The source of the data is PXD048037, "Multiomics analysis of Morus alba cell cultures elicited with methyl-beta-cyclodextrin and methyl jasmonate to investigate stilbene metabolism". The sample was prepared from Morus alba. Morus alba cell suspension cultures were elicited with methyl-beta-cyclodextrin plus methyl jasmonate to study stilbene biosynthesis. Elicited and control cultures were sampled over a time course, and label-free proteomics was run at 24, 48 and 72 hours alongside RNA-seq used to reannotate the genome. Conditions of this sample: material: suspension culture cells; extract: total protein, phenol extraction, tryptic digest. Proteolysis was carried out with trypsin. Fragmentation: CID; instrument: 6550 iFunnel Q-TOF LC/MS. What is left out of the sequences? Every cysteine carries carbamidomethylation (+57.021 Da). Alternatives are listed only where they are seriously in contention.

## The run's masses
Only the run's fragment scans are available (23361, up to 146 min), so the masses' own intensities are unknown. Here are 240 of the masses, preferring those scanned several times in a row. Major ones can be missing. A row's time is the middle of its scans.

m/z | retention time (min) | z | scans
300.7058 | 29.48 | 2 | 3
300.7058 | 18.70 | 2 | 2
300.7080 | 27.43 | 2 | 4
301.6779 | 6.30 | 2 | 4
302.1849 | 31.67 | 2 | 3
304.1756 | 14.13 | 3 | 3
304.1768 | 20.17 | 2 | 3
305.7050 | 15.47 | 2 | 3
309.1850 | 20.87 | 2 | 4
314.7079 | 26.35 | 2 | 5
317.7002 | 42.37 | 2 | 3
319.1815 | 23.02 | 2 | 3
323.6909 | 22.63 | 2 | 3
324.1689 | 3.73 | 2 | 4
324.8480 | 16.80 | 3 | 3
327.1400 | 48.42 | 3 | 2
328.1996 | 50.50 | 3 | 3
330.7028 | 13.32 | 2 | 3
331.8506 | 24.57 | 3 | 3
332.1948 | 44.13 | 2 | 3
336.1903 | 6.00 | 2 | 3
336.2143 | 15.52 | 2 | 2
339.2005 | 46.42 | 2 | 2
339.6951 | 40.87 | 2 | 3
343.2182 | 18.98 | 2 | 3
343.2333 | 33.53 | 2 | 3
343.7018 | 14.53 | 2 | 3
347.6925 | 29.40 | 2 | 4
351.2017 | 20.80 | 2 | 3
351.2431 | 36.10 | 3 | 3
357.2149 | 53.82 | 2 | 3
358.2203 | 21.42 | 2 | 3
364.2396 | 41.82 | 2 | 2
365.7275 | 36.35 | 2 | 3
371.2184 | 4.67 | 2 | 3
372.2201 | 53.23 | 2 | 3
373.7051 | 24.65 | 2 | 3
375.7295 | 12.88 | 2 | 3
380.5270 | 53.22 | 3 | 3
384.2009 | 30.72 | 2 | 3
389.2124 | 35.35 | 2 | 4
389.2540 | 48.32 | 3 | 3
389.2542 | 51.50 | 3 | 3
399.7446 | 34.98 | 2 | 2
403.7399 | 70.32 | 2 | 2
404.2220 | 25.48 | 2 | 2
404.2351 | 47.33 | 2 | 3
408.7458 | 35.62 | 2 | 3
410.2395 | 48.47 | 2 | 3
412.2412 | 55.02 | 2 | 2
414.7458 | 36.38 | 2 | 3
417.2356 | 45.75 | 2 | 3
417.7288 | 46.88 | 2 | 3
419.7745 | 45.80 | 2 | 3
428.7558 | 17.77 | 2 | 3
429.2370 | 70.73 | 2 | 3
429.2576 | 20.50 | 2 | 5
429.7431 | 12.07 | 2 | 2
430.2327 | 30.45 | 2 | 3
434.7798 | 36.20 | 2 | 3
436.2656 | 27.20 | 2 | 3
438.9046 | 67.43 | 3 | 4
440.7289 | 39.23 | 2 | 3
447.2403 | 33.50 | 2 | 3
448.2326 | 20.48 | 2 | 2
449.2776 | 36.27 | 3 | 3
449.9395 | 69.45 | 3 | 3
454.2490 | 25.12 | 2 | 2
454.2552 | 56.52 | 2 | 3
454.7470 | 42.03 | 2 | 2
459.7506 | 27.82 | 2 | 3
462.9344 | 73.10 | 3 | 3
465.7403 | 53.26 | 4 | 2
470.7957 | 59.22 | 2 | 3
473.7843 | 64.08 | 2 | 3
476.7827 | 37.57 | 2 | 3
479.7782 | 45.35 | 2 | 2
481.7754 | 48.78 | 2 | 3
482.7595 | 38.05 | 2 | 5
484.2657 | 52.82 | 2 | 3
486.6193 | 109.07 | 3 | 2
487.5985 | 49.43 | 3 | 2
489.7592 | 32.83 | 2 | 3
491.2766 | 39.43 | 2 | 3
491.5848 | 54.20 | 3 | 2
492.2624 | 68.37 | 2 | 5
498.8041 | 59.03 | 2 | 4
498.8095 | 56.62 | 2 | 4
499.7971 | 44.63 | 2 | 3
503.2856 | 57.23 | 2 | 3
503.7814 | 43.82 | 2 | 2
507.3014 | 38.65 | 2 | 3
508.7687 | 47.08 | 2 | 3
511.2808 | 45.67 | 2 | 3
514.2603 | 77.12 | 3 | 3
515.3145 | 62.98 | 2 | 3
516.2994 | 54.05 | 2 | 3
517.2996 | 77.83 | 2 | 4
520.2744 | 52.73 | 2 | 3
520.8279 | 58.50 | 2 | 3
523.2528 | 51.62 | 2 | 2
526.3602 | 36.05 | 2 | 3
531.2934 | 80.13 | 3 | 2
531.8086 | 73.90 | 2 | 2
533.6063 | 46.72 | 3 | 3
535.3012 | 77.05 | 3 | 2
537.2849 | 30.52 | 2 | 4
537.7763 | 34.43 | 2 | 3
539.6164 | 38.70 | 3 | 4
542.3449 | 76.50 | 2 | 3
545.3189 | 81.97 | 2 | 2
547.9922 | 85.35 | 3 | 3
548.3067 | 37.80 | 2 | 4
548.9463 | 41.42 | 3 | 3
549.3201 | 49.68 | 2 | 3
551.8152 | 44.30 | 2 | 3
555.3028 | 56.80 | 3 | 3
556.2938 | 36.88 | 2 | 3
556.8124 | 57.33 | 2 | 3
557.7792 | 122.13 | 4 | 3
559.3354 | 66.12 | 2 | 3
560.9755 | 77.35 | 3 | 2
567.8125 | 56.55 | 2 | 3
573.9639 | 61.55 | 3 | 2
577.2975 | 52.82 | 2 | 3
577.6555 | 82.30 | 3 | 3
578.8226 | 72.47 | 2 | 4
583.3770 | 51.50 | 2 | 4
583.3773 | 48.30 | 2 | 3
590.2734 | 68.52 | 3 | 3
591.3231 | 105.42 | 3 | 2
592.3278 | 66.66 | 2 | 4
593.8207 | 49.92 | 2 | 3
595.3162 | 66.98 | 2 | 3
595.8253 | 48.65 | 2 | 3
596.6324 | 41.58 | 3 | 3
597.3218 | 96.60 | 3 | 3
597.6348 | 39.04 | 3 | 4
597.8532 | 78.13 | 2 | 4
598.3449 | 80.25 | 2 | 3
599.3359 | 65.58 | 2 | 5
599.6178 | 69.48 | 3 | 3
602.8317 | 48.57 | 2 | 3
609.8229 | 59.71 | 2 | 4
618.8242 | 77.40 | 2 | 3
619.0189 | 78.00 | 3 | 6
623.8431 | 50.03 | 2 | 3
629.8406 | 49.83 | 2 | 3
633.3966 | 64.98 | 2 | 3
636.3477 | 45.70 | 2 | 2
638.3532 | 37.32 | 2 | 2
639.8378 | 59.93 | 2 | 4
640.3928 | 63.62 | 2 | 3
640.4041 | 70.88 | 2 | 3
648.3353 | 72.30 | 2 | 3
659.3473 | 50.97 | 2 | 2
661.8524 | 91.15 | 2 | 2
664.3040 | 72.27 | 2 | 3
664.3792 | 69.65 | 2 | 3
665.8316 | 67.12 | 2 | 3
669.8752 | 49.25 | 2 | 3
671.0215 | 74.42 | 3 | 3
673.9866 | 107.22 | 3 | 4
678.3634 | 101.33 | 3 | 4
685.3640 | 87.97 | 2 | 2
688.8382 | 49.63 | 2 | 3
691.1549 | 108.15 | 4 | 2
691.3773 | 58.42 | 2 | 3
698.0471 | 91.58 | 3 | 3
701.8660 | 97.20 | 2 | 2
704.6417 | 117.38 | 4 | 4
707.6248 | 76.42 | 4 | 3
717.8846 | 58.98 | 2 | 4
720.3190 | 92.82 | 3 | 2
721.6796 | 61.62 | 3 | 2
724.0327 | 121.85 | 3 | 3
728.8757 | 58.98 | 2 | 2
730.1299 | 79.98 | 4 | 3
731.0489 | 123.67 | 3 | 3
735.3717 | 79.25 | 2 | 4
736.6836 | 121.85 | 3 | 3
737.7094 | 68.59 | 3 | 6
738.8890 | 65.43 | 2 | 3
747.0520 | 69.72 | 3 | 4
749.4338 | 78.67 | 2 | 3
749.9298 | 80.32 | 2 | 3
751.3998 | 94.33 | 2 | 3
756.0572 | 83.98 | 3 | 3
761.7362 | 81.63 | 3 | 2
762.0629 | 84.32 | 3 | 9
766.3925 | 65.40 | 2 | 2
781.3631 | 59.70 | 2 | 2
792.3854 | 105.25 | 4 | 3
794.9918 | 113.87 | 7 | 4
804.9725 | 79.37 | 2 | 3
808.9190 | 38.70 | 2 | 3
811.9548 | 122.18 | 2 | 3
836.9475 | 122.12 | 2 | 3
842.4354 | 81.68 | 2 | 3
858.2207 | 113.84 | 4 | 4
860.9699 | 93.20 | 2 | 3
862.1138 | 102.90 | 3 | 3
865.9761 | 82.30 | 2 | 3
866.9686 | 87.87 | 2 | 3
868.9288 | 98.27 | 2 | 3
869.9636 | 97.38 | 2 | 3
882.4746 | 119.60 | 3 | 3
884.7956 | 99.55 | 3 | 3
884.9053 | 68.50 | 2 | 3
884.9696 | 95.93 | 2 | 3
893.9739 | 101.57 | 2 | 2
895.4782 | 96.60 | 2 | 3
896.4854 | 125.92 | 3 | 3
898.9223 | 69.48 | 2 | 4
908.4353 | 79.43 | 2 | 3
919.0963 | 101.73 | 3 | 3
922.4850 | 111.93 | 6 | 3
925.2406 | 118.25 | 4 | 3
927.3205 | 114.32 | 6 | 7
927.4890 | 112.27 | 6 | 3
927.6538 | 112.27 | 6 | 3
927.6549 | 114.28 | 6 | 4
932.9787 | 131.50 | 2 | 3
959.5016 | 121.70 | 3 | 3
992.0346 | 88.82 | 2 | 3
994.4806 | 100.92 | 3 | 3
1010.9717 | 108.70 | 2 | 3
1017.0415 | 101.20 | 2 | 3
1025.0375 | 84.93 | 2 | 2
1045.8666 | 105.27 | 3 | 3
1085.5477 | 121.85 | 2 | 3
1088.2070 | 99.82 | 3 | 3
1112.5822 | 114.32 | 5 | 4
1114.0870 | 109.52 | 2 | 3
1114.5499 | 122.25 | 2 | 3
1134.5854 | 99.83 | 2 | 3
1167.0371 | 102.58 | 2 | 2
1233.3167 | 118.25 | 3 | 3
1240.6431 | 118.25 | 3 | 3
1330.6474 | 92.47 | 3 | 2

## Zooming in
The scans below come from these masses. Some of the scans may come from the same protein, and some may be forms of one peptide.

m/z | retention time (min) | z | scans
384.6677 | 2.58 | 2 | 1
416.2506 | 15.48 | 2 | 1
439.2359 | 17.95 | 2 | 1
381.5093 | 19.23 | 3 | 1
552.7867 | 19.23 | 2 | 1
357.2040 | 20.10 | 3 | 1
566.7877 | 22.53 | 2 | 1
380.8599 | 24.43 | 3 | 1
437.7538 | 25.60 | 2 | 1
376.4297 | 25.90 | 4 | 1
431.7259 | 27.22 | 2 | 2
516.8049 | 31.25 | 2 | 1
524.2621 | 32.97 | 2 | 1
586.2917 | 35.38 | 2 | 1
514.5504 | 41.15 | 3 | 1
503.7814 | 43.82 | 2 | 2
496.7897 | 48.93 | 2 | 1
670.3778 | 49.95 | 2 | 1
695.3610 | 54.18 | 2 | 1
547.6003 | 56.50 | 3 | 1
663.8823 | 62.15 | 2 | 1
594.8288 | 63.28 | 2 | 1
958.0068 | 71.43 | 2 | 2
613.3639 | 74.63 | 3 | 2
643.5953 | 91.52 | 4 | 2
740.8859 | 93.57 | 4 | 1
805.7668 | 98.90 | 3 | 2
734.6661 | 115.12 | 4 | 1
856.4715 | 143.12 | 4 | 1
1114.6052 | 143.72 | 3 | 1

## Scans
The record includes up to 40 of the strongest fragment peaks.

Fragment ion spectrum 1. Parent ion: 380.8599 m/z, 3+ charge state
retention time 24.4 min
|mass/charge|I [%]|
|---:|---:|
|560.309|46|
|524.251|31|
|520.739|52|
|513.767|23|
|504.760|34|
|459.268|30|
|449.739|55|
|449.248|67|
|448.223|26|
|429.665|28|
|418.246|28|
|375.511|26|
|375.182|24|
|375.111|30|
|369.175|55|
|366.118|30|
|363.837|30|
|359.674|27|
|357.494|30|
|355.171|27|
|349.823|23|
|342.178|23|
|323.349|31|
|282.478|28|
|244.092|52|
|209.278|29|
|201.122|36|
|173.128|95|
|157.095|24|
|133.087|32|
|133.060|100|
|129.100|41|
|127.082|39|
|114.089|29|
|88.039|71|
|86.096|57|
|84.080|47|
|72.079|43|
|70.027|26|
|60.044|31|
Peak identities:
y5++	342.178
y7++ +TI	449.248
b2 +DQ	244.092
y8-NH3++	504.760
a1	88.039
parent-NH3+++	375.182
L/I immonium	86.096
Proposed peptides:
* DQTIHELER: 75%
* something else: 25%

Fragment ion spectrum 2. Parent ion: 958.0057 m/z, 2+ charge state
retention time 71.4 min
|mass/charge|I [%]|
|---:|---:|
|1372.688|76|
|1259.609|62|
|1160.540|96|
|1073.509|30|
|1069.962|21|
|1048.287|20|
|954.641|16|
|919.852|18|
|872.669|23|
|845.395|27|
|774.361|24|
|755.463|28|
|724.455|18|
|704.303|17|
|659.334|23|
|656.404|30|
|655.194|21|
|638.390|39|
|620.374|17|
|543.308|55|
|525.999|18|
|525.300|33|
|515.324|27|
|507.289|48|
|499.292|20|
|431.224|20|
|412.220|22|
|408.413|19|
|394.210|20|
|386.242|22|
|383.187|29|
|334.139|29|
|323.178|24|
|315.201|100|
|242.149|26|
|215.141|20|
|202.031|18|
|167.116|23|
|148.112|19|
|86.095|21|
Peak identities: none made
Proposed peptides: unknown

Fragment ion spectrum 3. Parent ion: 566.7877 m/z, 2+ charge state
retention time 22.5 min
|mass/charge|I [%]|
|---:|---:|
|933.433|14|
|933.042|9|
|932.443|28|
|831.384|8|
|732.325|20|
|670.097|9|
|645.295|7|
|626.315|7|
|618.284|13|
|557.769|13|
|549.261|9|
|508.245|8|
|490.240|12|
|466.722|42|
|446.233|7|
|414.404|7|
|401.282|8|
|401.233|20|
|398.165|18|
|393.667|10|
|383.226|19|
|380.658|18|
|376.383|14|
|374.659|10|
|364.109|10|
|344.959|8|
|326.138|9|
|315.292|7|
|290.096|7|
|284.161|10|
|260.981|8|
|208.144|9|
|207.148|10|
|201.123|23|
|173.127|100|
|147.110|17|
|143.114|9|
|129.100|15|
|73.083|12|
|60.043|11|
Peak identities:
y5	618.284
y6 +N	732.325
y7 +V	831.384
y8 +T	932.443
y8++	466.722
b2 +SI	201.123
b4 +TV	401.233
b3-H2O	284.161
b4-H2O	383.226
b6-H2O	626.315
a2	173.127
parent-H2O++	557.769
Proposed peptides:
* SITVNEAQS[+27.9949]R: 35%
* something else: 65%

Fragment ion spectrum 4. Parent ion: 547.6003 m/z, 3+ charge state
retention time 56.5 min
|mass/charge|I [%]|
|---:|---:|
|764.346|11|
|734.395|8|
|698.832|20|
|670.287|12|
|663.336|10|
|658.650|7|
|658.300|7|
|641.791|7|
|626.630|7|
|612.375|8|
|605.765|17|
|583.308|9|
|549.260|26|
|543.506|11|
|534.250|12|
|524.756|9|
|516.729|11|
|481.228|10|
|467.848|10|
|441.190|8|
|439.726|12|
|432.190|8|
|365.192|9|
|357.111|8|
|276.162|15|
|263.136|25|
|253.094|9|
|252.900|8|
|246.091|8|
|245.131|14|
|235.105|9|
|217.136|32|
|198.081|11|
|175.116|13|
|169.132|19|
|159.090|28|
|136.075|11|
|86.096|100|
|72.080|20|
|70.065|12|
Peak identities:
y1 +R	175.116
y2 +T	276.162
y5 +SGE	549.260
y8++ +PEW	481.228
y9++ +A	516.729
y12++ +NLH	698.832
y13++ +M	764.346
b2 +IM	245.131
b6-NH3	663.336
a2	217.136
MN internal	246.091
NLH internal	365.192
P immonium	70.065
L/I immonium	86.096
W immonium	159.090
Proposed peptides:
* IMNLHAPEWSGETR: 90%

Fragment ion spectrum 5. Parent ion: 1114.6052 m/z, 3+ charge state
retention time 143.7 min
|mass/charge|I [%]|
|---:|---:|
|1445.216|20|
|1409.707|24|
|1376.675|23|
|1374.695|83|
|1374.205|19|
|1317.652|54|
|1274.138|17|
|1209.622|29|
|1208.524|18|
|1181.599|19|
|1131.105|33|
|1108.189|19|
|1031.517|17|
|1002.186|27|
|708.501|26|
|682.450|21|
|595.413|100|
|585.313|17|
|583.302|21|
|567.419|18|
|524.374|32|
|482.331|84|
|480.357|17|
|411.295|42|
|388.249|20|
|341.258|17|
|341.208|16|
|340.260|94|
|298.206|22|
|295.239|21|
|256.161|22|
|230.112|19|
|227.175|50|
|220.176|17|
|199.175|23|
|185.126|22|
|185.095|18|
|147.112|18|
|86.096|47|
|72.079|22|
Peak identities:
y1 +K	147.112
y4 +GAL	388.249
y12	1376.675
y22++	1209.622
y23++ +E	1274.138
y24++ +S	1317.652
y25++ +L	1374.205
y26++ +A	1409.707
y27++ +A	1445.216
b2 +IL	227.175
b3 +L	340.260
b5 +LA	524.374
b6 +A	595.413
b7 +L	708.501
a6	567.419
LA internal	185.126
LLLA internal	411.295
V immonium	72.079
L/I immonium	86.096
Proposed peptides:
* ILLLAALSEGTTVLDNLLDSEDIHYMLGALK: 90%

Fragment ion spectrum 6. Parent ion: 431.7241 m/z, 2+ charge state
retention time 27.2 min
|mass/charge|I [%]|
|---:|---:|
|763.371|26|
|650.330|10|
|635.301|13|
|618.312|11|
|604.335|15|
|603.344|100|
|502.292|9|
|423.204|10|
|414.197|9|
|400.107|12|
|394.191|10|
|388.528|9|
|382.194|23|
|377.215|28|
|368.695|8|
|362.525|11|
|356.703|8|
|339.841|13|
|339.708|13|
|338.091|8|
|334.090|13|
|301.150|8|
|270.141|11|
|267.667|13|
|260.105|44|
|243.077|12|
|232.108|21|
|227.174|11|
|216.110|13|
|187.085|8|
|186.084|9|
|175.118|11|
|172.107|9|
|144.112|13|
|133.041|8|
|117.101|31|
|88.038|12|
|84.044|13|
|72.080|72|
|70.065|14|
Peak identities:
y1 +R	175.118
y4 +DLV	502.292
y5 +T	603.344
y6 +C	763.371
y6++	382.194
b2 +VC	260.105
a2	232.108
parent-NH3++	423.204
V immonium	72.080
D immonium	88.038
C(cam) immonium	133.041
Proposed peptides:
* VCTDLVR: 90%

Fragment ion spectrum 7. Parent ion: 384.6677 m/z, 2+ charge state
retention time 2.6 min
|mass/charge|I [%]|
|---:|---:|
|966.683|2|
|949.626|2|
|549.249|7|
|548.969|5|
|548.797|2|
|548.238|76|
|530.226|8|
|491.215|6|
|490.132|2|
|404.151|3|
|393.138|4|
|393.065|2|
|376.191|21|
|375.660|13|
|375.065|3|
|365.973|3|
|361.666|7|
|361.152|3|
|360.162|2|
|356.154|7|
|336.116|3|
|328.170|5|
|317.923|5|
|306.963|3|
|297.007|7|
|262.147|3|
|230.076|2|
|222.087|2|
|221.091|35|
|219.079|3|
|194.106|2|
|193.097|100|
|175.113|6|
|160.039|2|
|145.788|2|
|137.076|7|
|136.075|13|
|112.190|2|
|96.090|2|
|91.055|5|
Peak identities:
y2 +SR	262.147
y4 +GG	376.191
y5 +D	491.215
y6 +G	548.238
y7++ +Y	356.154
b2 +GY	221.091
b4 +GD	393.138
y6-H2O	530.226
a2	193.097
parent-H2O++	375.660
GDG internal	230.076
YGD internal	336.116
Y immonium	136.075
Proposed peptides:
* GYGDGGSR: 99%

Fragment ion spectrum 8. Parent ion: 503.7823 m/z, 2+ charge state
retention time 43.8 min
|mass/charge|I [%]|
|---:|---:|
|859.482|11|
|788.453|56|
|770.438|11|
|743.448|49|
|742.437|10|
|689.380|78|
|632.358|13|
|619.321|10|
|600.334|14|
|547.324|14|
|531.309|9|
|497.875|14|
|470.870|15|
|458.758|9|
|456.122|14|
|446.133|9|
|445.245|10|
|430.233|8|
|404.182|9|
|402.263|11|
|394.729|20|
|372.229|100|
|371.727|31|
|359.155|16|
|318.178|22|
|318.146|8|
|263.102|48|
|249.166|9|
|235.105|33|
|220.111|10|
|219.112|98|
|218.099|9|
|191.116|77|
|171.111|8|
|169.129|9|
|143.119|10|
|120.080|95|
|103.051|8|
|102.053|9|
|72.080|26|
Peak identities:
y4	402.263
y5 +E	531.309
y6 +T	632.358
y7 +G	689.380
y8 +V	788.453
y8++	394.729
y9 +A	859.482
b2 +FA	219.112
b3 +V	318.178
y8-H2O	770.438
a2	191.116
AV-CO internal	143.119
AV internal	171.111
GTEA internal	359.155
V immonium	72.080
E immonium	102.053
F immonium	120.080
Proposed peptides:
* FAVGTEAIAK: 99%

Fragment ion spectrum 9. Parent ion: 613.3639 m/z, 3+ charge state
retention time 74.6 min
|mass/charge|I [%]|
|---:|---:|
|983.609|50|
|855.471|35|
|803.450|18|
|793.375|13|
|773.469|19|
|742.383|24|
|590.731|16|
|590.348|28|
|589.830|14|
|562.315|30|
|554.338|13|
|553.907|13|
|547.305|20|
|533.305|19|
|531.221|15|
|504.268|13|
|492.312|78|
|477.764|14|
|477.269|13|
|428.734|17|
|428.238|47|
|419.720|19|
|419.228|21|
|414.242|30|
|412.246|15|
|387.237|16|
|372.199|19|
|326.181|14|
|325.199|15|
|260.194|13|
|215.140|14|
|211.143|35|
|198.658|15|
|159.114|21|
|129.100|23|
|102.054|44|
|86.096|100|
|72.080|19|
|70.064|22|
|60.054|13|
Peak identities:
y2 +LK	260.194
y5 +SAE	547.305
y7 +IL	773.469
y7++	387.237
y9 +PL	983.609
y9++	492.312
b6	742.383
b7 +L	855.471
b7++	428.238
b9++ +PL	533.305
y1-H2O	129.100
b7-H2O++	419.228
b7-NH3++	419.720
LP internal	211.143
P immonium	70.064
L/I immonium	86.096
E immonium	102.054
Proposed peptides:
* RKAEQELPLILSAELK: 90%

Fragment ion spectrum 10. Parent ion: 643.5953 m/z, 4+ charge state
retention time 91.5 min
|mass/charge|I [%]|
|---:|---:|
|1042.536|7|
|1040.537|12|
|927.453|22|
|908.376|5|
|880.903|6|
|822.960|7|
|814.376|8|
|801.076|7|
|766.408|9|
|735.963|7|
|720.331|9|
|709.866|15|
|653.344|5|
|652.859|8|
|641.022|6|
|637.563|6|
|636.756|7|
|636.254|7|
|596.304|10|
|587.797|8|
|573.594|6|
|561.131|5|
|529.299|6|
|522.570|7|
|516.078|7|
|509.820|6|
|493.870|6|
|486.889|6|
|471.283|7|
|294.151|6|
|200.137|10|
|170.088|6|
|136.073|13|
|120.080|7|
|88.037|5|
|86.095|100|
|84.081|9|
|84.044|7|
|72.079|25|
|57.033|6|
Peak identities:
y10++	596.304
y12++ +NL	709.866
y13++ +L	766.408
b7	814.376
b8 +L	927.453
b9 +L	1040.537
AK internal	200.137
V immonium	72.079
E-H2O immonium	84.044
K-NH3 immonium	84.081
L/I immonium	86.095
F immonium	120.080
Proposed peptides:
* VFLHSDDLLLNLQEMNLETAKK: 90%

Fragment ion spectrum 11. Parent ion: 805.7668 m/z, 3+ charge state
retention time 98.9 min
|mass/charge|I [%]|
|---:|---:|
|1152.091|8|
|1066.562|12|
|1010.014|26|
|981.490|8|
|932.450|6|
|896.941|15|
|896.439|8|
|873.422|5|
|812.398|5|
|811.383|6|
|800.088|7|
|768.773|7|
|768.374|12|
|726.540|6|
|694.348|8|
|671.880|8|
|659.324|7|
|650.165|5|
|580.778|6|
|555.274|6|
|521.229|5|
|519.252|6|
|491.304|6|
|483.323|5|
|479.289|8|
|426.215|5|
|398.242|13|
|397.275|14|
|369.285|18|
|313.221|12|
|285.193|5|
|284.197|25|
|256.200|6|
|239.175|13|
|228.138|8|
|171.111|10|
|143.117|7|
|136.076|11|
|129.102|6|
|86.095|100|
Peak identities:
y4	426.215
y5 +E	555.274
y7 +NV	768.374
y13++	694.348
y15++ +YA	811.383
y17++ +GL	896.439
y19++ +GI	981.490
y20++ +G	1010.014
y21++ +I	1066.562
b2 +IG	171.111
b3 +I	284.197
b4 +I	397.275
a2	143.117
a3	256.200
a4	369.285
parent-NH3+++	800.088
L/I immonium	86.095
Y immonium	136.076
y17++ iso1	896.941
Proposed peptides:
* IGIIGGIGLYAAANSLYNVEGGHR: 90%

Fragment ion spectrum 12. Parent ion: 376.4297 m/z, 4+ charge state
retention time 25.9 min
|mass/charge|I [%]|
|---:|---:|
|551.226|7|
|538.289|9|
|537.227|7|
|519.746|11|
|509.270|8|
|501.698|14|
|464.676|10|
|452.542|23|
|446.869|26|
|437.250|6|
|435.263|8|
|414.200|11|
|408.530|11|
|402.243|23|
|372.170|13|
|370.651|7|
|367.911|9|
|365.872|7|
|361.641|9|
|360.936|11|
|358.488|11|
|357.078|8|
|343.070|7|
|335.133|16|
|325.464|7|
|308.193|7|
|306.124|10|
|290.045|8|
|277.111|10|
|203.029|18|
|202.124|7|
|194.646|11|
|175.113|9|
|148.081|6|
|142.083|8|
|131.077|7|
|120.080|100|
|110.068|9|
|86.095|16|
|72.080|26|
Peak identities:
y3 +NLR	402.243
y10+++	414.200
y11+++ +D	452.542
b9++	551.226
parent-NH3++++	372.170
V immonium	72.080
L/I immonium	86.095
H immonium	110.068
F immonium	120.080
Proposed peptides:
* FDEHDRDSVNLR: 90%

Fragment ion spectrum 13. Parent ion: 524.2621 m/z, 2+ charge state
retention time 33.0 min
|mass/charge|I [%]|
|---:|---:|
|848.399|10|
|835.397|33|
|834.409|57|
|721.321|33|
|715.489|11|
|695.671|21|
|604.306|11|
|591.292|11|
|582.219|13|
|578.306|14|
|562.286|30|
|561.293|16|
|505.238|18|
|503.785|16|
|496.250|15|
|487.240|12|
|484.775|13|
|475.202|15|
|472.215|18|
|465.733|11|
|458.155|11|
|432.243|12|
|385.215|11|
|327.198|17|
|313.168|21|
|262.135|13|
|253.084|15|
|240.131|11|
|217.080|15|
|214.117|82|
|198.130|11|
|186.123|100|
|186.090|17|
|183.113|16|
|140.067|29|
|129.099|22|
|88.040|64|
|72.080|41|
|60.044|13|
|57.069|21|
Peak identities:
y2 +DK	262.135
y4 +AV	432.243
y5 +E	561.293
y6 +C	721.321
y7 +L	834.409
b2 +NV	214.117
b3 +L	327.198
b4 +C	487.240
a2	186.123
V immonium	72.080
D immonium	88.040
Proposed peptides:
* NVLCEAVDK: 99%

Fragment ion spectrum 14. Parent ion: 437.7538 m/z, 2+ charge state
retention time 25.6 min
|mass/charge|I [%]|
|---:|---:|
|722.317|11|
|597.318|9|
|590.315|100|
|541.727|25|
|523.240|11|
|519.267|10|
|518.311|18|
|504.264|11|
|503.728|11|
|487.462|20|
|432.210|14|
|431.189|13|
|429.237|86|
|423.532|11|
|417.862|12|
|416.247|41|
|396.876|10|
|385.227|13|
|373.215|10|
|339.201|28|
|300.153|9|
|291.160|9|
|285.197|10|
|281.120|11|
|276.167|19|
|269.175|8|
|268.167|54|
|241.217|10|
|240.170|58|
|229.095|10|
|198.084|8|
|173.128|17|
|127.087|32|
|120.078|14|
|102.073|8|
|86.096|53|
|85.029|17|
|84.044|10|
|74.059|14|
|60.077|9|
Peak identities: none made
Proposed peptides: unknown

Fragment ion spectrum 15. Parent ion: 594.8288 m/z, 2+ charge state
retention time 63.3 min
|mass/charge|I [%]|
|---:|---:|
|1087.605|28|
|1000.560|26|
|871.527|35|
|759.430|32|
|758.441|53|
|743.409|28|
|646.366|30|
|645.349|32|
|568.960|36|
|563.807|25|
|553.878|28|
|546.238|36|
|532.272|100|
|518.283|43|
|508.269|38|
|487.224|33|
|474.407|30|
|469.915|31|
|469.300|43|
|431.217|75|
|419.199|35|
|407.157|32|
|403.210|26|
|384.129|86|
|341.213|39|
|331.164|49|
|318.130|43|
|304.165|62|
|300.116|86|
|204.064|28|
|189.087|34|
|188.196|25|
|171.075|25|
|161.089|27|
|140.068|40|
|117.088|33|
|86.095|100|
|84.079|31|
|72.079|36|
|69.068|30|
Peak identities:
y2 +ER	304.165
y4 +LD	532.272
y5 +L	645.349
y6 +L	758.441
y7 +I	871.527
y8 +E	1000.560
y9 +S	1087.605
b2 +TS	189.087
b3 +E	318.130
b4 +I	431.217
b2-H2O	171.075
b3-H2O	300.116
a2	161.089
EILL internal	469.300
L/I immonium	86.095
Proposed peptides:
* TSEILLLDER: 99%

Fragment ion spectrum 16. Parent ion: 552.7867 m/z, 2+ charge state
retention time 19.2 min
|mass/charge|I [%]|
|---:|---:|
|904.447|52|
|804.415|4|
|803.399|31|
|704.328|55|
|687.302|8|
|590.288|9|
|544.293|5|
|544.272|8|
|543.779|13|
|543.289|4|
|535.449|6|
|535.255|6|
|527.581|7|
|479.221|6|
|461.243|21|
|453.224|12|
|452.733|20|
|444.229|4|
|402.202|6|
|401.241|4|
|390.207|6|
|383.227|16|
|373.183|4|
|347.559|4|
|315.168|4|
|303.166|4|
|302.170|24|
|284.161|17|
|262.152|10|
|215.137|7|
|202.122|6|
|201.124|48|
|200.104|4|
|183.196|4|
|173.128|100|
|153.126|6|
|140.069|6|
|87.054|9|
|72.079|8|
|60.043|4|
Peak identities:
y2 +SR	262.152
y3 +Q	390.207
y4 +A	461.243
y5 +E	590.288
y6 +N	704.328
y7 +V	803.399
y7++	402.202
y8 +T	904.447
y8++	452.733
b2 +SI	201.124
b3 +T	302.170
b4 +V	401.241
y3-NH3	373.183
y4-NH3	444.229
y6-NH3	687.302
b3-H2O	284.161
b4-H2O	383.227
a2	173.128
parent-H2O++	543.779
parent-NH3++	544.272
AQ internal	200.104
IT internal	215.137
TVN internal	315.168
S immonium	60.043
V immonium	72.079
N immonium	87.054
Proposed peptides:
* SITVNEAQSR: 99%

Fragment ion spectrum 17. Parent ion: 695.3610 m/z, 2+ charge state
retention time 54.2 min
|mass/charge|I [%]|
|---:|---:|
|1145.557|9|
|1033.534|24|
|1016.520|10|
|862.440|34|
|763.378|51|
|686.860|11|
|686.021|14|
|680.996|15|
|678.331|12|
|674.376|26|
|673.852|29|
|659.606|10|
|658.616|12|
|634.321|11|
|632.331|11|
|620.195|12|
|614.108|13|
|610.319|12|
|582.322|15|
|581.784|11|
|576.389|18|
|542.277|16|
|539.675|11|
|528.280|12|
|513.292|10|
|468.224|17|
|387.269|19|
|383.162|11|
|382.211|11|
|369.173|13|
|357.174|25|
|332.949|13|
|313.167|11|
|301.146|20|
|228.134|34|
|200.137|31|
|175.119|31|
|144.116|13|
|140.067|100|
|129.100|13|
Peak identities:
y1 +R	175.119
y3 +LV	387.269
y6 +CTD	763.378
y7 +V	862.440
y8 +K[+43.0058]	1033.534
b2 +NL	228.134
b3 +E	357.174
b4 +K[+43.0058]	528.280
y8-NH3	1016.520
y9-NH3	1145.557
b5-NH3	610.319
a2	200.137
Proposed peptides:
* NLEK[+43.0058]VCTDLVR: 90%

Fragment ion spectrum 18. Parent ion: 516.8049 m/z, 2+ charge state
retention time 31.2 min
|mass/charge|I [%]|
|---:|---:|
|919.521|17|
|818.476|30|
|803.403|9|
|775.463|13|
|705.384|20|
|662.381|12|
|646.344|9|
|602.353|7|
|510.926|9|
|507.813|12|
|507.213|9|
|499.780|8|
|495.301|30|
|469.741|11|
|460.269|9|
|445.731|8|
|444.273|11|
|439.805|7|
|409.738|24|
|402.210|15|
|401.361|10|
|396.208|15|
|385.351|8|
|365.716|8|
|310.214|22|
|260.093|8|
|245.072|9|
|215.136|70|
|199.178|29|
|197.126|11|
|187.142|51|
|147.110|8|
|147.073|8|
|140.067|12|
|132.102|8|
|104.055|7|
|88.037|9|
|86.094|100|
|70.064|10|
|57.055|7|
Peak identities:
y1 +K	147.110
y6	705.384
y7 +L	818.476
y7++	409.738
y8 +T	919.521
y8++	460.269
b2 +IT	215.136
b2-H2O	197.126
b3-H2O	310.214
a2	187.142
L/I immonium	86.094
Proposed peptides:
* ITLSSK[+43.0058]NVK: 50%
* ITLSSKNVK[+43.0058]: 35%
* something else: 15%

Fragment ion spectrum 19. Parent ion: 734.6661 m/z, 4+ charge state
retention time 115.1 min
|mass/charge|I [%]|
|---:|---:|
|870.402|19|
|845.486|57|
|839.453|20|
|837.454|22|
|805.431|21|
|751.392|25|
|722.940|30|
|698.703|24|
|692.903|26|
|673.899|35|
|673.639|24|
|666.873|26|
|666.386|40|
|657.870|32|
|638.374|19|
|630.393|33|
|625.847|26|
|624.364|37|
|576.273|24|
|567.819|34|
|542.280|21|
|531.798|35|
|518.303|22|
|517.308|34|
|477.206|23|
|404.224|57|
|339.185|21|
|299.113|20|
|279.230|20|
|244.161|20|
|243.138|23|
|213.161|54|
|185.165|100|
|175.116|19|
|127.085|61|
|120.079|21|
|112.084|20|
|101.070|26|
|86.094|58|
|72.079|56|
Peak identities:
y1 +R	175.116
y3 +TQ	404.224
y4 +I	517.308
y5 +L	630.393
y7 +SQ	845.486
b2 +VL	213.161
b13++	722.940
a2	185.165
AQYN internal	477.206
V immonium	72.079
L/I immonium	86.094
Q immonium	101.070
Proposed peptides:
* VLPSIIHETLK[+43.0058]AVVAQYNASQLITQR: 35%
* something else: 65%

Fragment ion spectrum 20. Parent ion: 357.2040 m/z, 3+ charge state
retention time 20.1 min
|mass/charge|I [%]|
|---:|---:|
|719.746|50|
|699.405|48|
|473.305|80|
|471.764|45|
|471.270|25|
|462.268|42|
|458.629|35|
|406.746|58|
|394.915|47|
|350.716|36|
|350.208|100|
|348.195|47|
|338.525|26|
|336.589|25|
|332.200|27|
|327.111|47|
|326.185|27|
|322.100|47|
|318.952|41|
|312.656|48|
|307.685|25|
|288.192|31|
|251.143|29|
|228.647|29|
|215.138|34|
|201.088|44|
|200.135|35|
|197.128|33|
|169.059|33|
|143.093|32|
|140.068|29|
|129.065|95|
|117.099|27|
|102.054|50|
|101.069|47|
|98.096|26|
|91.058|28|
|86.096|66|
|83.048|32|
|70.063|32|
Peak identities:
y4	473.305
y6 +PE	699.405
y6++	350.208
y7++ +I	406.746
y8++ +E	471.270
b2 +GA	129.065
y4-NH3++	228.647
y8-H2O++	462.268
P immonium	70.063
L/I immonium	86.096
E immonium	102.054
Proposed peptides:
* GAEIPEPTKK: 90%

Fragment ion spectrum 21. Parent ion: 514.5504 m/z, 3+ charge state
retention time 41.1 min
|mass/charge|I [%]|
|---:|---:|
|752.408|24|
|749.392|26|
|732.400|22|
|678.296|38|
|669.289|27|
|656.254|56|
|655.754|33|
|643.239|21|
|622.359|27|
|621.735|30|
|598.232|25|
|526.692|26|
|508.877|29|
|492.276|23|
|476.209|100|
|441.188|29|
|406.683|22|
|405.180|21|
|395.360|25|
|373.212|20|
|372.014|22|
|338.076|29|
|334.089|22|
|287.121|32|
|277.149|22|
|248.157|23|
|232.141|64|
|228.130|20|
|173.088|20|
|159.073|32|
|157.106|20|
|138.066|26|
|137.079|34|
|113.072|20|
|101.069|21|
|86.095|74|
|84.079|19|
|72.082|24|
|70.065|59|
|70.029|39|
Peak identities: none made
Proposed peptides: not identified

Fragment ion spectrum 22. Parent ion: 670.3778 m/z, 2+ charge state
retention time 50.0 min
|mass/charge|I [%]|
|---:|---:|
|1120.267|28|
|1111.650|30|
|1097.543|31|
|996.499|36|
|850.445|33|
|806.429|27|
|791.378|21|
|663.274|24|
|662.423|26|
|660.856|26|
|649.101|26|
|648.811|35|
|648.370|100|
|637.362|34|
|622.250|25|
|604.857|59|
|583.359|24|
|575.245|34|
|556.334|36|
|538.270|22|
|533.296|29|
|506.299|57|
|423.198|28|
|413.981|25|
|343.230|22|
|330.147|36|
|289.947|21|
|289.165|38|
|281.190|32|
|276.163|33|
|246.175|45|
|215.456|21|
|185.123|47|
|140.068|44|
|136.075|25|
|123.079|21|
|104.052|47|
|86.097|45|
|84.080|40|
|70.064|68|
Peak identities: none made
Proposed peptides: none found

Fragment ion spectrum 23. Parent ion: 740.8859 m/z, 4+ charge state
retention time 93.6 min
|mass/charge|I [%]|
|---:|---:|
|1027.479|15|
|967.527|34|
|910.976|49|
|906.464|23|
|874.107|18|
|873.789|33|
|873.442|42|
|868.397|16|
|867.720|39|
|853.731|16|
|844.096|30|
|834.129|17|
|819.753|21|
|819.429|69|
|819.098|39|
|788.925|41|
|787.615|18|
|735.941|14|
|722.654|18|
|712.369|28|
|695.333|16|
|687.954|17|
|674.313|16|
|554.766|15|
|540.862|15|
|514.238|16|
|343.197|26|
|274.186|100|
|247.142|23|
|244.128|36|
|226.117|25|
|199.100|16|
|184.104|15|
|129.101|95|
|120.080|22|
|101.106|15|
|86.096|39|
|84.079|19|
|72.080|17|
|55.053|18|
Peak identities:
y2 +VR	274.186
y14++	910.976
y21+++	873.442
y22+++ +V	906.464
b2 +DK	244.128
b3 +V	343.197
b9	1027.479
b2-H2O	226.117
V immonium	72.080
K-NH3 immonium	84.079
L/I immonium	86.096
K immonium	101.106
F immonium	120.080
Proposed peptides:
* DKVYPEGTHIMIPWFERPVIYDVR: 90%

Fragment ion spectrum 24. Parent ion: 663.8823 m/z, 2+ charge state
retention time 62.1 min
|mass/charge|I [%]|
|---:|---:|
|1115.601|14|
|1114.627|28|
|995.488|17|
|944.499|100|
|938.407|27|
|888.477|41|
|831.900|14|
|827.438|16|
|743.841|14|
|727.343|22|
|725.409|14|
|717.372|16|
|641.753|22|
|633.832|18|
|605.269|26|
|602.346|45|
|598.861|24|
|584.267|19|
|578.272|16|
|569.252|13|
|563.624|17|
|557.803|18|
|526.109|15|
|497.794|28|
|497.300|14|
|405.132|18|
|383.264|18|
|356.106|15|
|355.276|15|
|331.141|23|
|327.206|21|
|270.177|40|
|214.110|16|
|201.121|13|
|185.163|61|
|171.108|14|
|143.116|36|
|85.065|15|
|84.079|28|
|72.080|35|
Peak identities:
y6	602.346
y7 +D	717.372
y10 +GGI	944.499
y12 +GI	1114.627
y12++	557.803
b3 +LVG	270.177
b4 +I	383.264
b6 +GG	497.300
b8 +ID	725.409
a2	185.163
TV internal	201.121
V immonium	72.080
K-NH3 immonium	84.079
Proposed peptides:
* LVGIGGIDPGTTVK: 90%

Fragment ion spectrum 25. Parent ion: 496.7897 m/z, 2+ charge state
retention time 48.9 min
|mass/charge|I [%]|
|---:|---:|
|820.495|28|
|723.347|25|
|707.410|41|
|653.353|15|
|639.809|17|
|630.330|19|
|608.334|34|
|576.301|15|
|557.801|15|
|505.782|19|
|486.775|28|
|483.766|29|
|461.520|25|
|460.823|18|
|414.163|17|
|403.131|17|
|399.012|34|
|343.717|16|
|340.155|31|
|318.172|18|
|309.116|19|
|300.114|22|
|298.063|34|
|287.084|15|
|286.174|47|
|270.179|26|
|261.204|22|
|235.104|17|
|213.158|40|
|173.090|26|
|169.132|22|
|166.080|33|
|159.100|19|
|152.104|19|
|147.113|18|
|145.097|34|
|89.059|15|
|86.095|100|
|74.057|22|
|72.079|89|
Peak identities:
y1 +K	147.113
y5	608.334
y6 +V	707.410
y7 +I	820.495
b2 +TA	173.090
b3 +I	286.174
a2	145.097
V immonium	72.079
L/I immonium	86.095
Proposed peptides:
* TAIVFVNTK: 90%

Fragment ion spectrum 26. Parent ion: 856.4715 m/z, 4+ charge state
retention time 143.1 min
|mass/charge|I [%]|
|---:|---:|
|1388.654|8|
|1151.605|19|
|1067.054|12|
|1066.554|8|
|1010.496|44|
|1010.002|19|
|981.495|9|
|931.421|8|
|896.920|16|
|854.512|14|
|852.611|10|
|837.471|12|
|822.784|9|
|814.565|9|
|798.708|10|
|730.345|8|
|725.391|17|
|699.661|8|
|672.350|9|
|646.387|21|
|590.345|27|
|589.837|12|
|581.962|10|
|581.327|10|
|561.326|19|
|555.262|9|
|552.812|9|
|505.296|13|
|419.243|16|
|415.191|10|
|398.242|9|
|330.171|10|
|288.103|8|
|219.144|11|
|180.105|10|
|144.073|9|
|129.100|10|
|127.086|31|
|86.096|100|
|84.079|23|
Peak identities:
y5	555.262
y8 +YNV	931.421
y19++	981.495
y20++ +G	1010.002
y21++ +I	1066.554
y23++ +GI	1151.605
b10	837.471
b13++ +K[+43.0058]IG	589.837
b14++ +I	646.387
b13-NH3++	581.327
L/I immonium	86.096
y20++ iso1	1010.496
y21++ iso1	1067.054
Proposed peptides:
* VPGGAASALIK[+43.0058]IGIIGGIGLYAAANSLYNVEGGHR: 15%
* [+43.0058]-VPGGAASALIKIGIIGGIGLYAAANSLYNVEGGHR: 10%
* something else: 75%

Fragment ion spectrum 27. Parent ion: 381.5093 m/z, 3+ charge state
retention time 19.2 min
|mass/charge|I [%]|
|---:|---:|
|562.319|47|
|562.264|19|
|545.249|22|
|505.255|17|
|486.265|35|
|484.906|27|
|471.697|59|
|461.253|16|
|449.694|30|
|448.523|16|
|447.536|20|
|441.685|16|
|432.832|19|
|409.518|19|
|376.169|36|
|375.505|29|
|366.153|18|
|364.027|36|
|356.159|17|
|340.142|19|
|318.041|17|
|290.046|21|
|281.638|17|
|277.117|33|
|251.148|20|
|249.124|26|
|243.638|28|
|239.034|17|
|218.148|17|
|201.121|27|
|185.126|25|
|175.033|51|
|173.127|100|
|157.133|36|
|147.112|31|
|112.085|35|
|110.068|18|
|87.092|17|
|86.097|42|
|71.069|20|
Peak identities: none made
Proposed peptides: unassigned

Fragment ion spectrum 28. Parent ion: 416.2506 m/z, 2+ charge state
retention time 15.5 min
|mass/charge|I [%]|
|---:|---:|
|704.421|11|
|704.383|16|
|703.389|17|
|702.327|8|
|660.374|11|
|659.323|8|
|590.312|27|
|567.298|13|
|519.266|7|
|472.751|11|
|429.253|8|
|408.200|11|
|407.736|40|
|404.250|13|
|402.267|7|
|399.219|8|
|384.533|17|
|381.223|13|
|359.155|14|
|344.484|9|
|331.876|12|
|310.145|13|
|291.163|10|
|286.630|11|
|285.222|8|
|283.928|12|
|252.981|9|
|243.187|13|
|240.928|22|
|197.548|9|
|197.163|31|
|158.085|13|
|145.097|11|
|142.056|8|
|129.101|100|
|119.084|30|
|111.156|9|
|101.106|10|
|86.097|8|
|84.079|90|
Peak identities:
y3 +SGK	291.163
y4 +L	404.250
y6 +AD	590.312
y7 +L	703.389
y1-H2O	129.101
a1	101.106
parent-NH3++	407.736
L/I immonium	86.097
Proposed peptides:
* KLADLSGK: 98%

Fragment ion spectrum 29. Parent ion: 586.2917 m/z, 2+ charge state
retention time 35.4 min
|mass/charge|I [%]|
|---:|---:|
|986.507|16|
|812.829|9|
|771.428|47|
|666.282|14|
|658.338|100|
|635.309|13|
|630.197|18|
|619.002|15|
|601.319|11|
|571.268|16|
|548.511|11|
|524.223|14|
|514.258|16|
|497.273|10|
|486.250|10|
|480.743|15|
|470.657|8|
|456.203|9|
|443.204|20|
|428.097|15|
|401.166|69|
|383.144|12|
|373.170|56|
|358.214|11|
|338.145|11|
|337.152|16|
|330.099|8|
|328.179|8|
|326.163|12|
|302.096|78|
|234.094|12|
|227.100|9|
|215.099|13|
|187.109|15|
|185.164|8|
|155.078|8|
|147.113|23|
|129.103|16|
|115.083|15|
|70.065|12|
Peak identities:
y1 +K	147.113
y5	601.319
y6 +G	658.338
y7 +I	771.428
b3 +ADD	302.096
b4 +V	401.166
b5 +I	514.258
b6 +G	571.268
y1-H2O	129.103
y4-H2O	486.250
a4	373.170
PE internal	227.100
P immonium	70.065
Proposed peptides:
* ADDVIGPEVEK: 90%

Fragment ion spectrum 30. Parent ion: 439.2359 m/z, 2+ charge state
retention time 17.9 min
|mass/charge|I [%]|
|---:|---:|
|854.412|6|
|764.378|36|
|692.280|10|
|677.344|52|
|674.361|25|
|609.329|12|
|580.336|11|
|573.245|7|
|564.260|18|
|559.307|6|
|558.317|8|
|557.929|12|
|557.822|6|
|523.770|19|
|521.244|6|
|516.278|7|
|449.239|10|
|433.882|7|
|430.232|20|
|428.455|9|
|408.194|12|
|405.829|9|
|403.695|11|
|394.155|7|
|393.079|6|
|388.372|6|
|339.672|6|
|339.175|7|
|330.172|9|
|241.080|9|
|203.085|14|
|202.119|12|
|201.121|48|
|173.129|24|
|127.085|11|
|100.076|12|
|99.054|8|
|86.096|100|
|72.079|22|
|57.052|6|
Peak identities:
y4	449.239
y5 +D	564.260
y6 +I	677.344
y6++	339.175
y7 +S	764.378
b2 +LS	201.121
y6-H2O++	330.172
a2	173.129
parent-H2O++	430.232
L/I immonium	86.096
Proposed peptides:
* LSIDSQSK: 95%

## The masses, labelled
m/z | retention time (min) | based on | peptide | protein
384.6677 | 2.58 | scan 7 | GYGDGGSR | Glycine-rich RNA-binding protein 7 (W9QGZ6)
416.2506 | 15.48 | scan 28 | KLADLSGK | Phosphoglycerate kinase (W9R524)
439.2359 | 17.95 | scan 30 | LSIDSQSK | YTH domain-containing family protein (W9RKE2)
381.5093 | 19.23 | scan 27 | unknown | -
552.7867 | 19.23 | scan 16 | SITVNEAQSR | Glycine-rich RNA-binding protein 7 (W9QGZ6)
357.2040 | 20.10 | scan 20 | GAEIPEPTKK | YTH domain-containing family protein (W9RKE2)
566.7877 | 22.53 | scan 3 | SITVNEAQS[+27.9949]R (only a guess) | Glycine-rich RNA-binding protein 7 (W9QGZ6), if the peptide is right
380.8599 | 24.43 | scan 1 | DQTIHELER (uncertain) | DUF7725 domain-containing protein (W9QXQ0), if the peptide is right
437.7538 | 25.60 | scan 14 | unknown | -
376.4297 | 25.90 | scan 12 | FDEHDRDSVNLR | RRM domain-containing protein (W9S9U8)
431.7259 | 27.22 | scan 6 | VCTDLVR | 40S ribosomal protein S20-2 (W9RZK8)
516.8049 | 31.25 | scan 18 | ITLSSK[+43.0058]NVK (site uncertain) | 40S ribosomal protein S20-2 (W9RZK8)
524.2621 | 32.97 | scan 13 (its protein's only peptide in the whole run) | NVLCEAVDK | Universal stress protein A-like protein (W9SMU1) (rests on one peptide)
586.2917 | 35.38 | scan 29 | ADDVIGPEVEK | Phosphoglycerate kinase (W9R524)
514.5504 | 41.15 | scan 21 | unknown | -
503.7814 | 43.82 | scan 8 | FAVGTEAIAK | Phosphoglycerate kinase (W9R524)
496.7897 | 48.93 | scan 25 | TAIVFVNTK | DEAD-box ATP-dependent RNA helicase 21 (W9QT89)
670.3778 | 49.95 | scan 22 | unknown | -
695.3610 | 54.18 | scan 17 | NLEK[+43.0058]VCTDLVR | 40S ribosomal protein S20-2 (W9RZK8)
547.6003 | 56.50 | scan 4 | IMNLHAPEWSGETR | DNA repair RAD52-like protein (W9SK35)
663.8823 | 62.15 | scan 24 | LVGIGGIDPGTTVK | RRM domain-containing protein (W9S9U8)
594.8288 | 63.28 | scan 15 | TSEILLLDER | DUF7725 domain-containing protein (W9QXQ0)
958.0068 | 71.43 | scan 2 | unknown | -
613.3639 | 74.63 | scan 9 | RKAEQELPLILSAELK | VOC domain-containing protein (W9RDZ4)
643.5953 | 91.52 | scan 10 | VFLHSDDLLLNLQEMNLETAKK | Prohibitin (W9R5K3)
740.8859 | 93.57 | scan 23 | DKVYPEGTHIMIPWFERPVIYDVR | Prohibitin (W9R5K3)
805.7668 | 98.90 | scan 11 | IGIIGGIGLYAAANSLYNVEGGHR | Prohibitin (W9R5K3)
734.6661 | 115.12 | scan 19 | VLPSIIHETLK[+43.0058]AVVAQYNASQLITQR (only a guess) | Prohibitin (W9R5K3), if the peptide is right
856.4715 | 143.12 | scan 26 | VPGGAASALIK[+43.0058]IGIIGGIGLYAAANSLYNVEGGHR (only a guess) | Prohibitin (W9R5K3), if the peptide is right
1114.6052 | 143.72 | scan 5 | ILLLAALSEGTTVLDNLLDSEDIHYMLGALK | 3-phosphoshikimate 1-carboxyvinyltransferase (W9RXC5)

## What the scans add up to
- Scans 6, 17 and 18: 3 peptides of 40S ribosomal protein S20-2 (L484_014113, W9RZK8, Morus notabilis). These scans cover residues 25-44 of its 122 residues.
- Scans 7 and 16: 2 peptides of Glycine-rich RNA-binding protein 7 (L484_018550, W9QGZ6, Morus notabilis). These scans cover residues 93-102 and 161-168 of its 183 residues. Scan 3 may belong here too.
- Scans 8, 28 and 29: 3 peptides of Phosphoglycerate kinase (L484_003011, W9R524, Morus notabilis). These scans cover residues 167-177 and 404-421 of its 478 residues.
- Scans 10, 11 and 23: 3 peptides of Prohibitin (L484_010535, W9R5K3, Morus notabilis). These scans cover residues 22-45, 57-80 and 267-288 of its 288 residues. Scans 19 and 26 may belong here too.
- Scans 12 and 24: 2 peptides of RRM domain-containing protein (L484_011845, W9S9U8, Morus notabilis). These scans cover residues 100-113 and 209-220 of its 239 residues.
- Scans 20 and 30: 2 peptides of YTH domain-containing family protein (L484_005073, W9RKE2, Morus notabilis). These scans cover residues 26-43 of its 714 residues.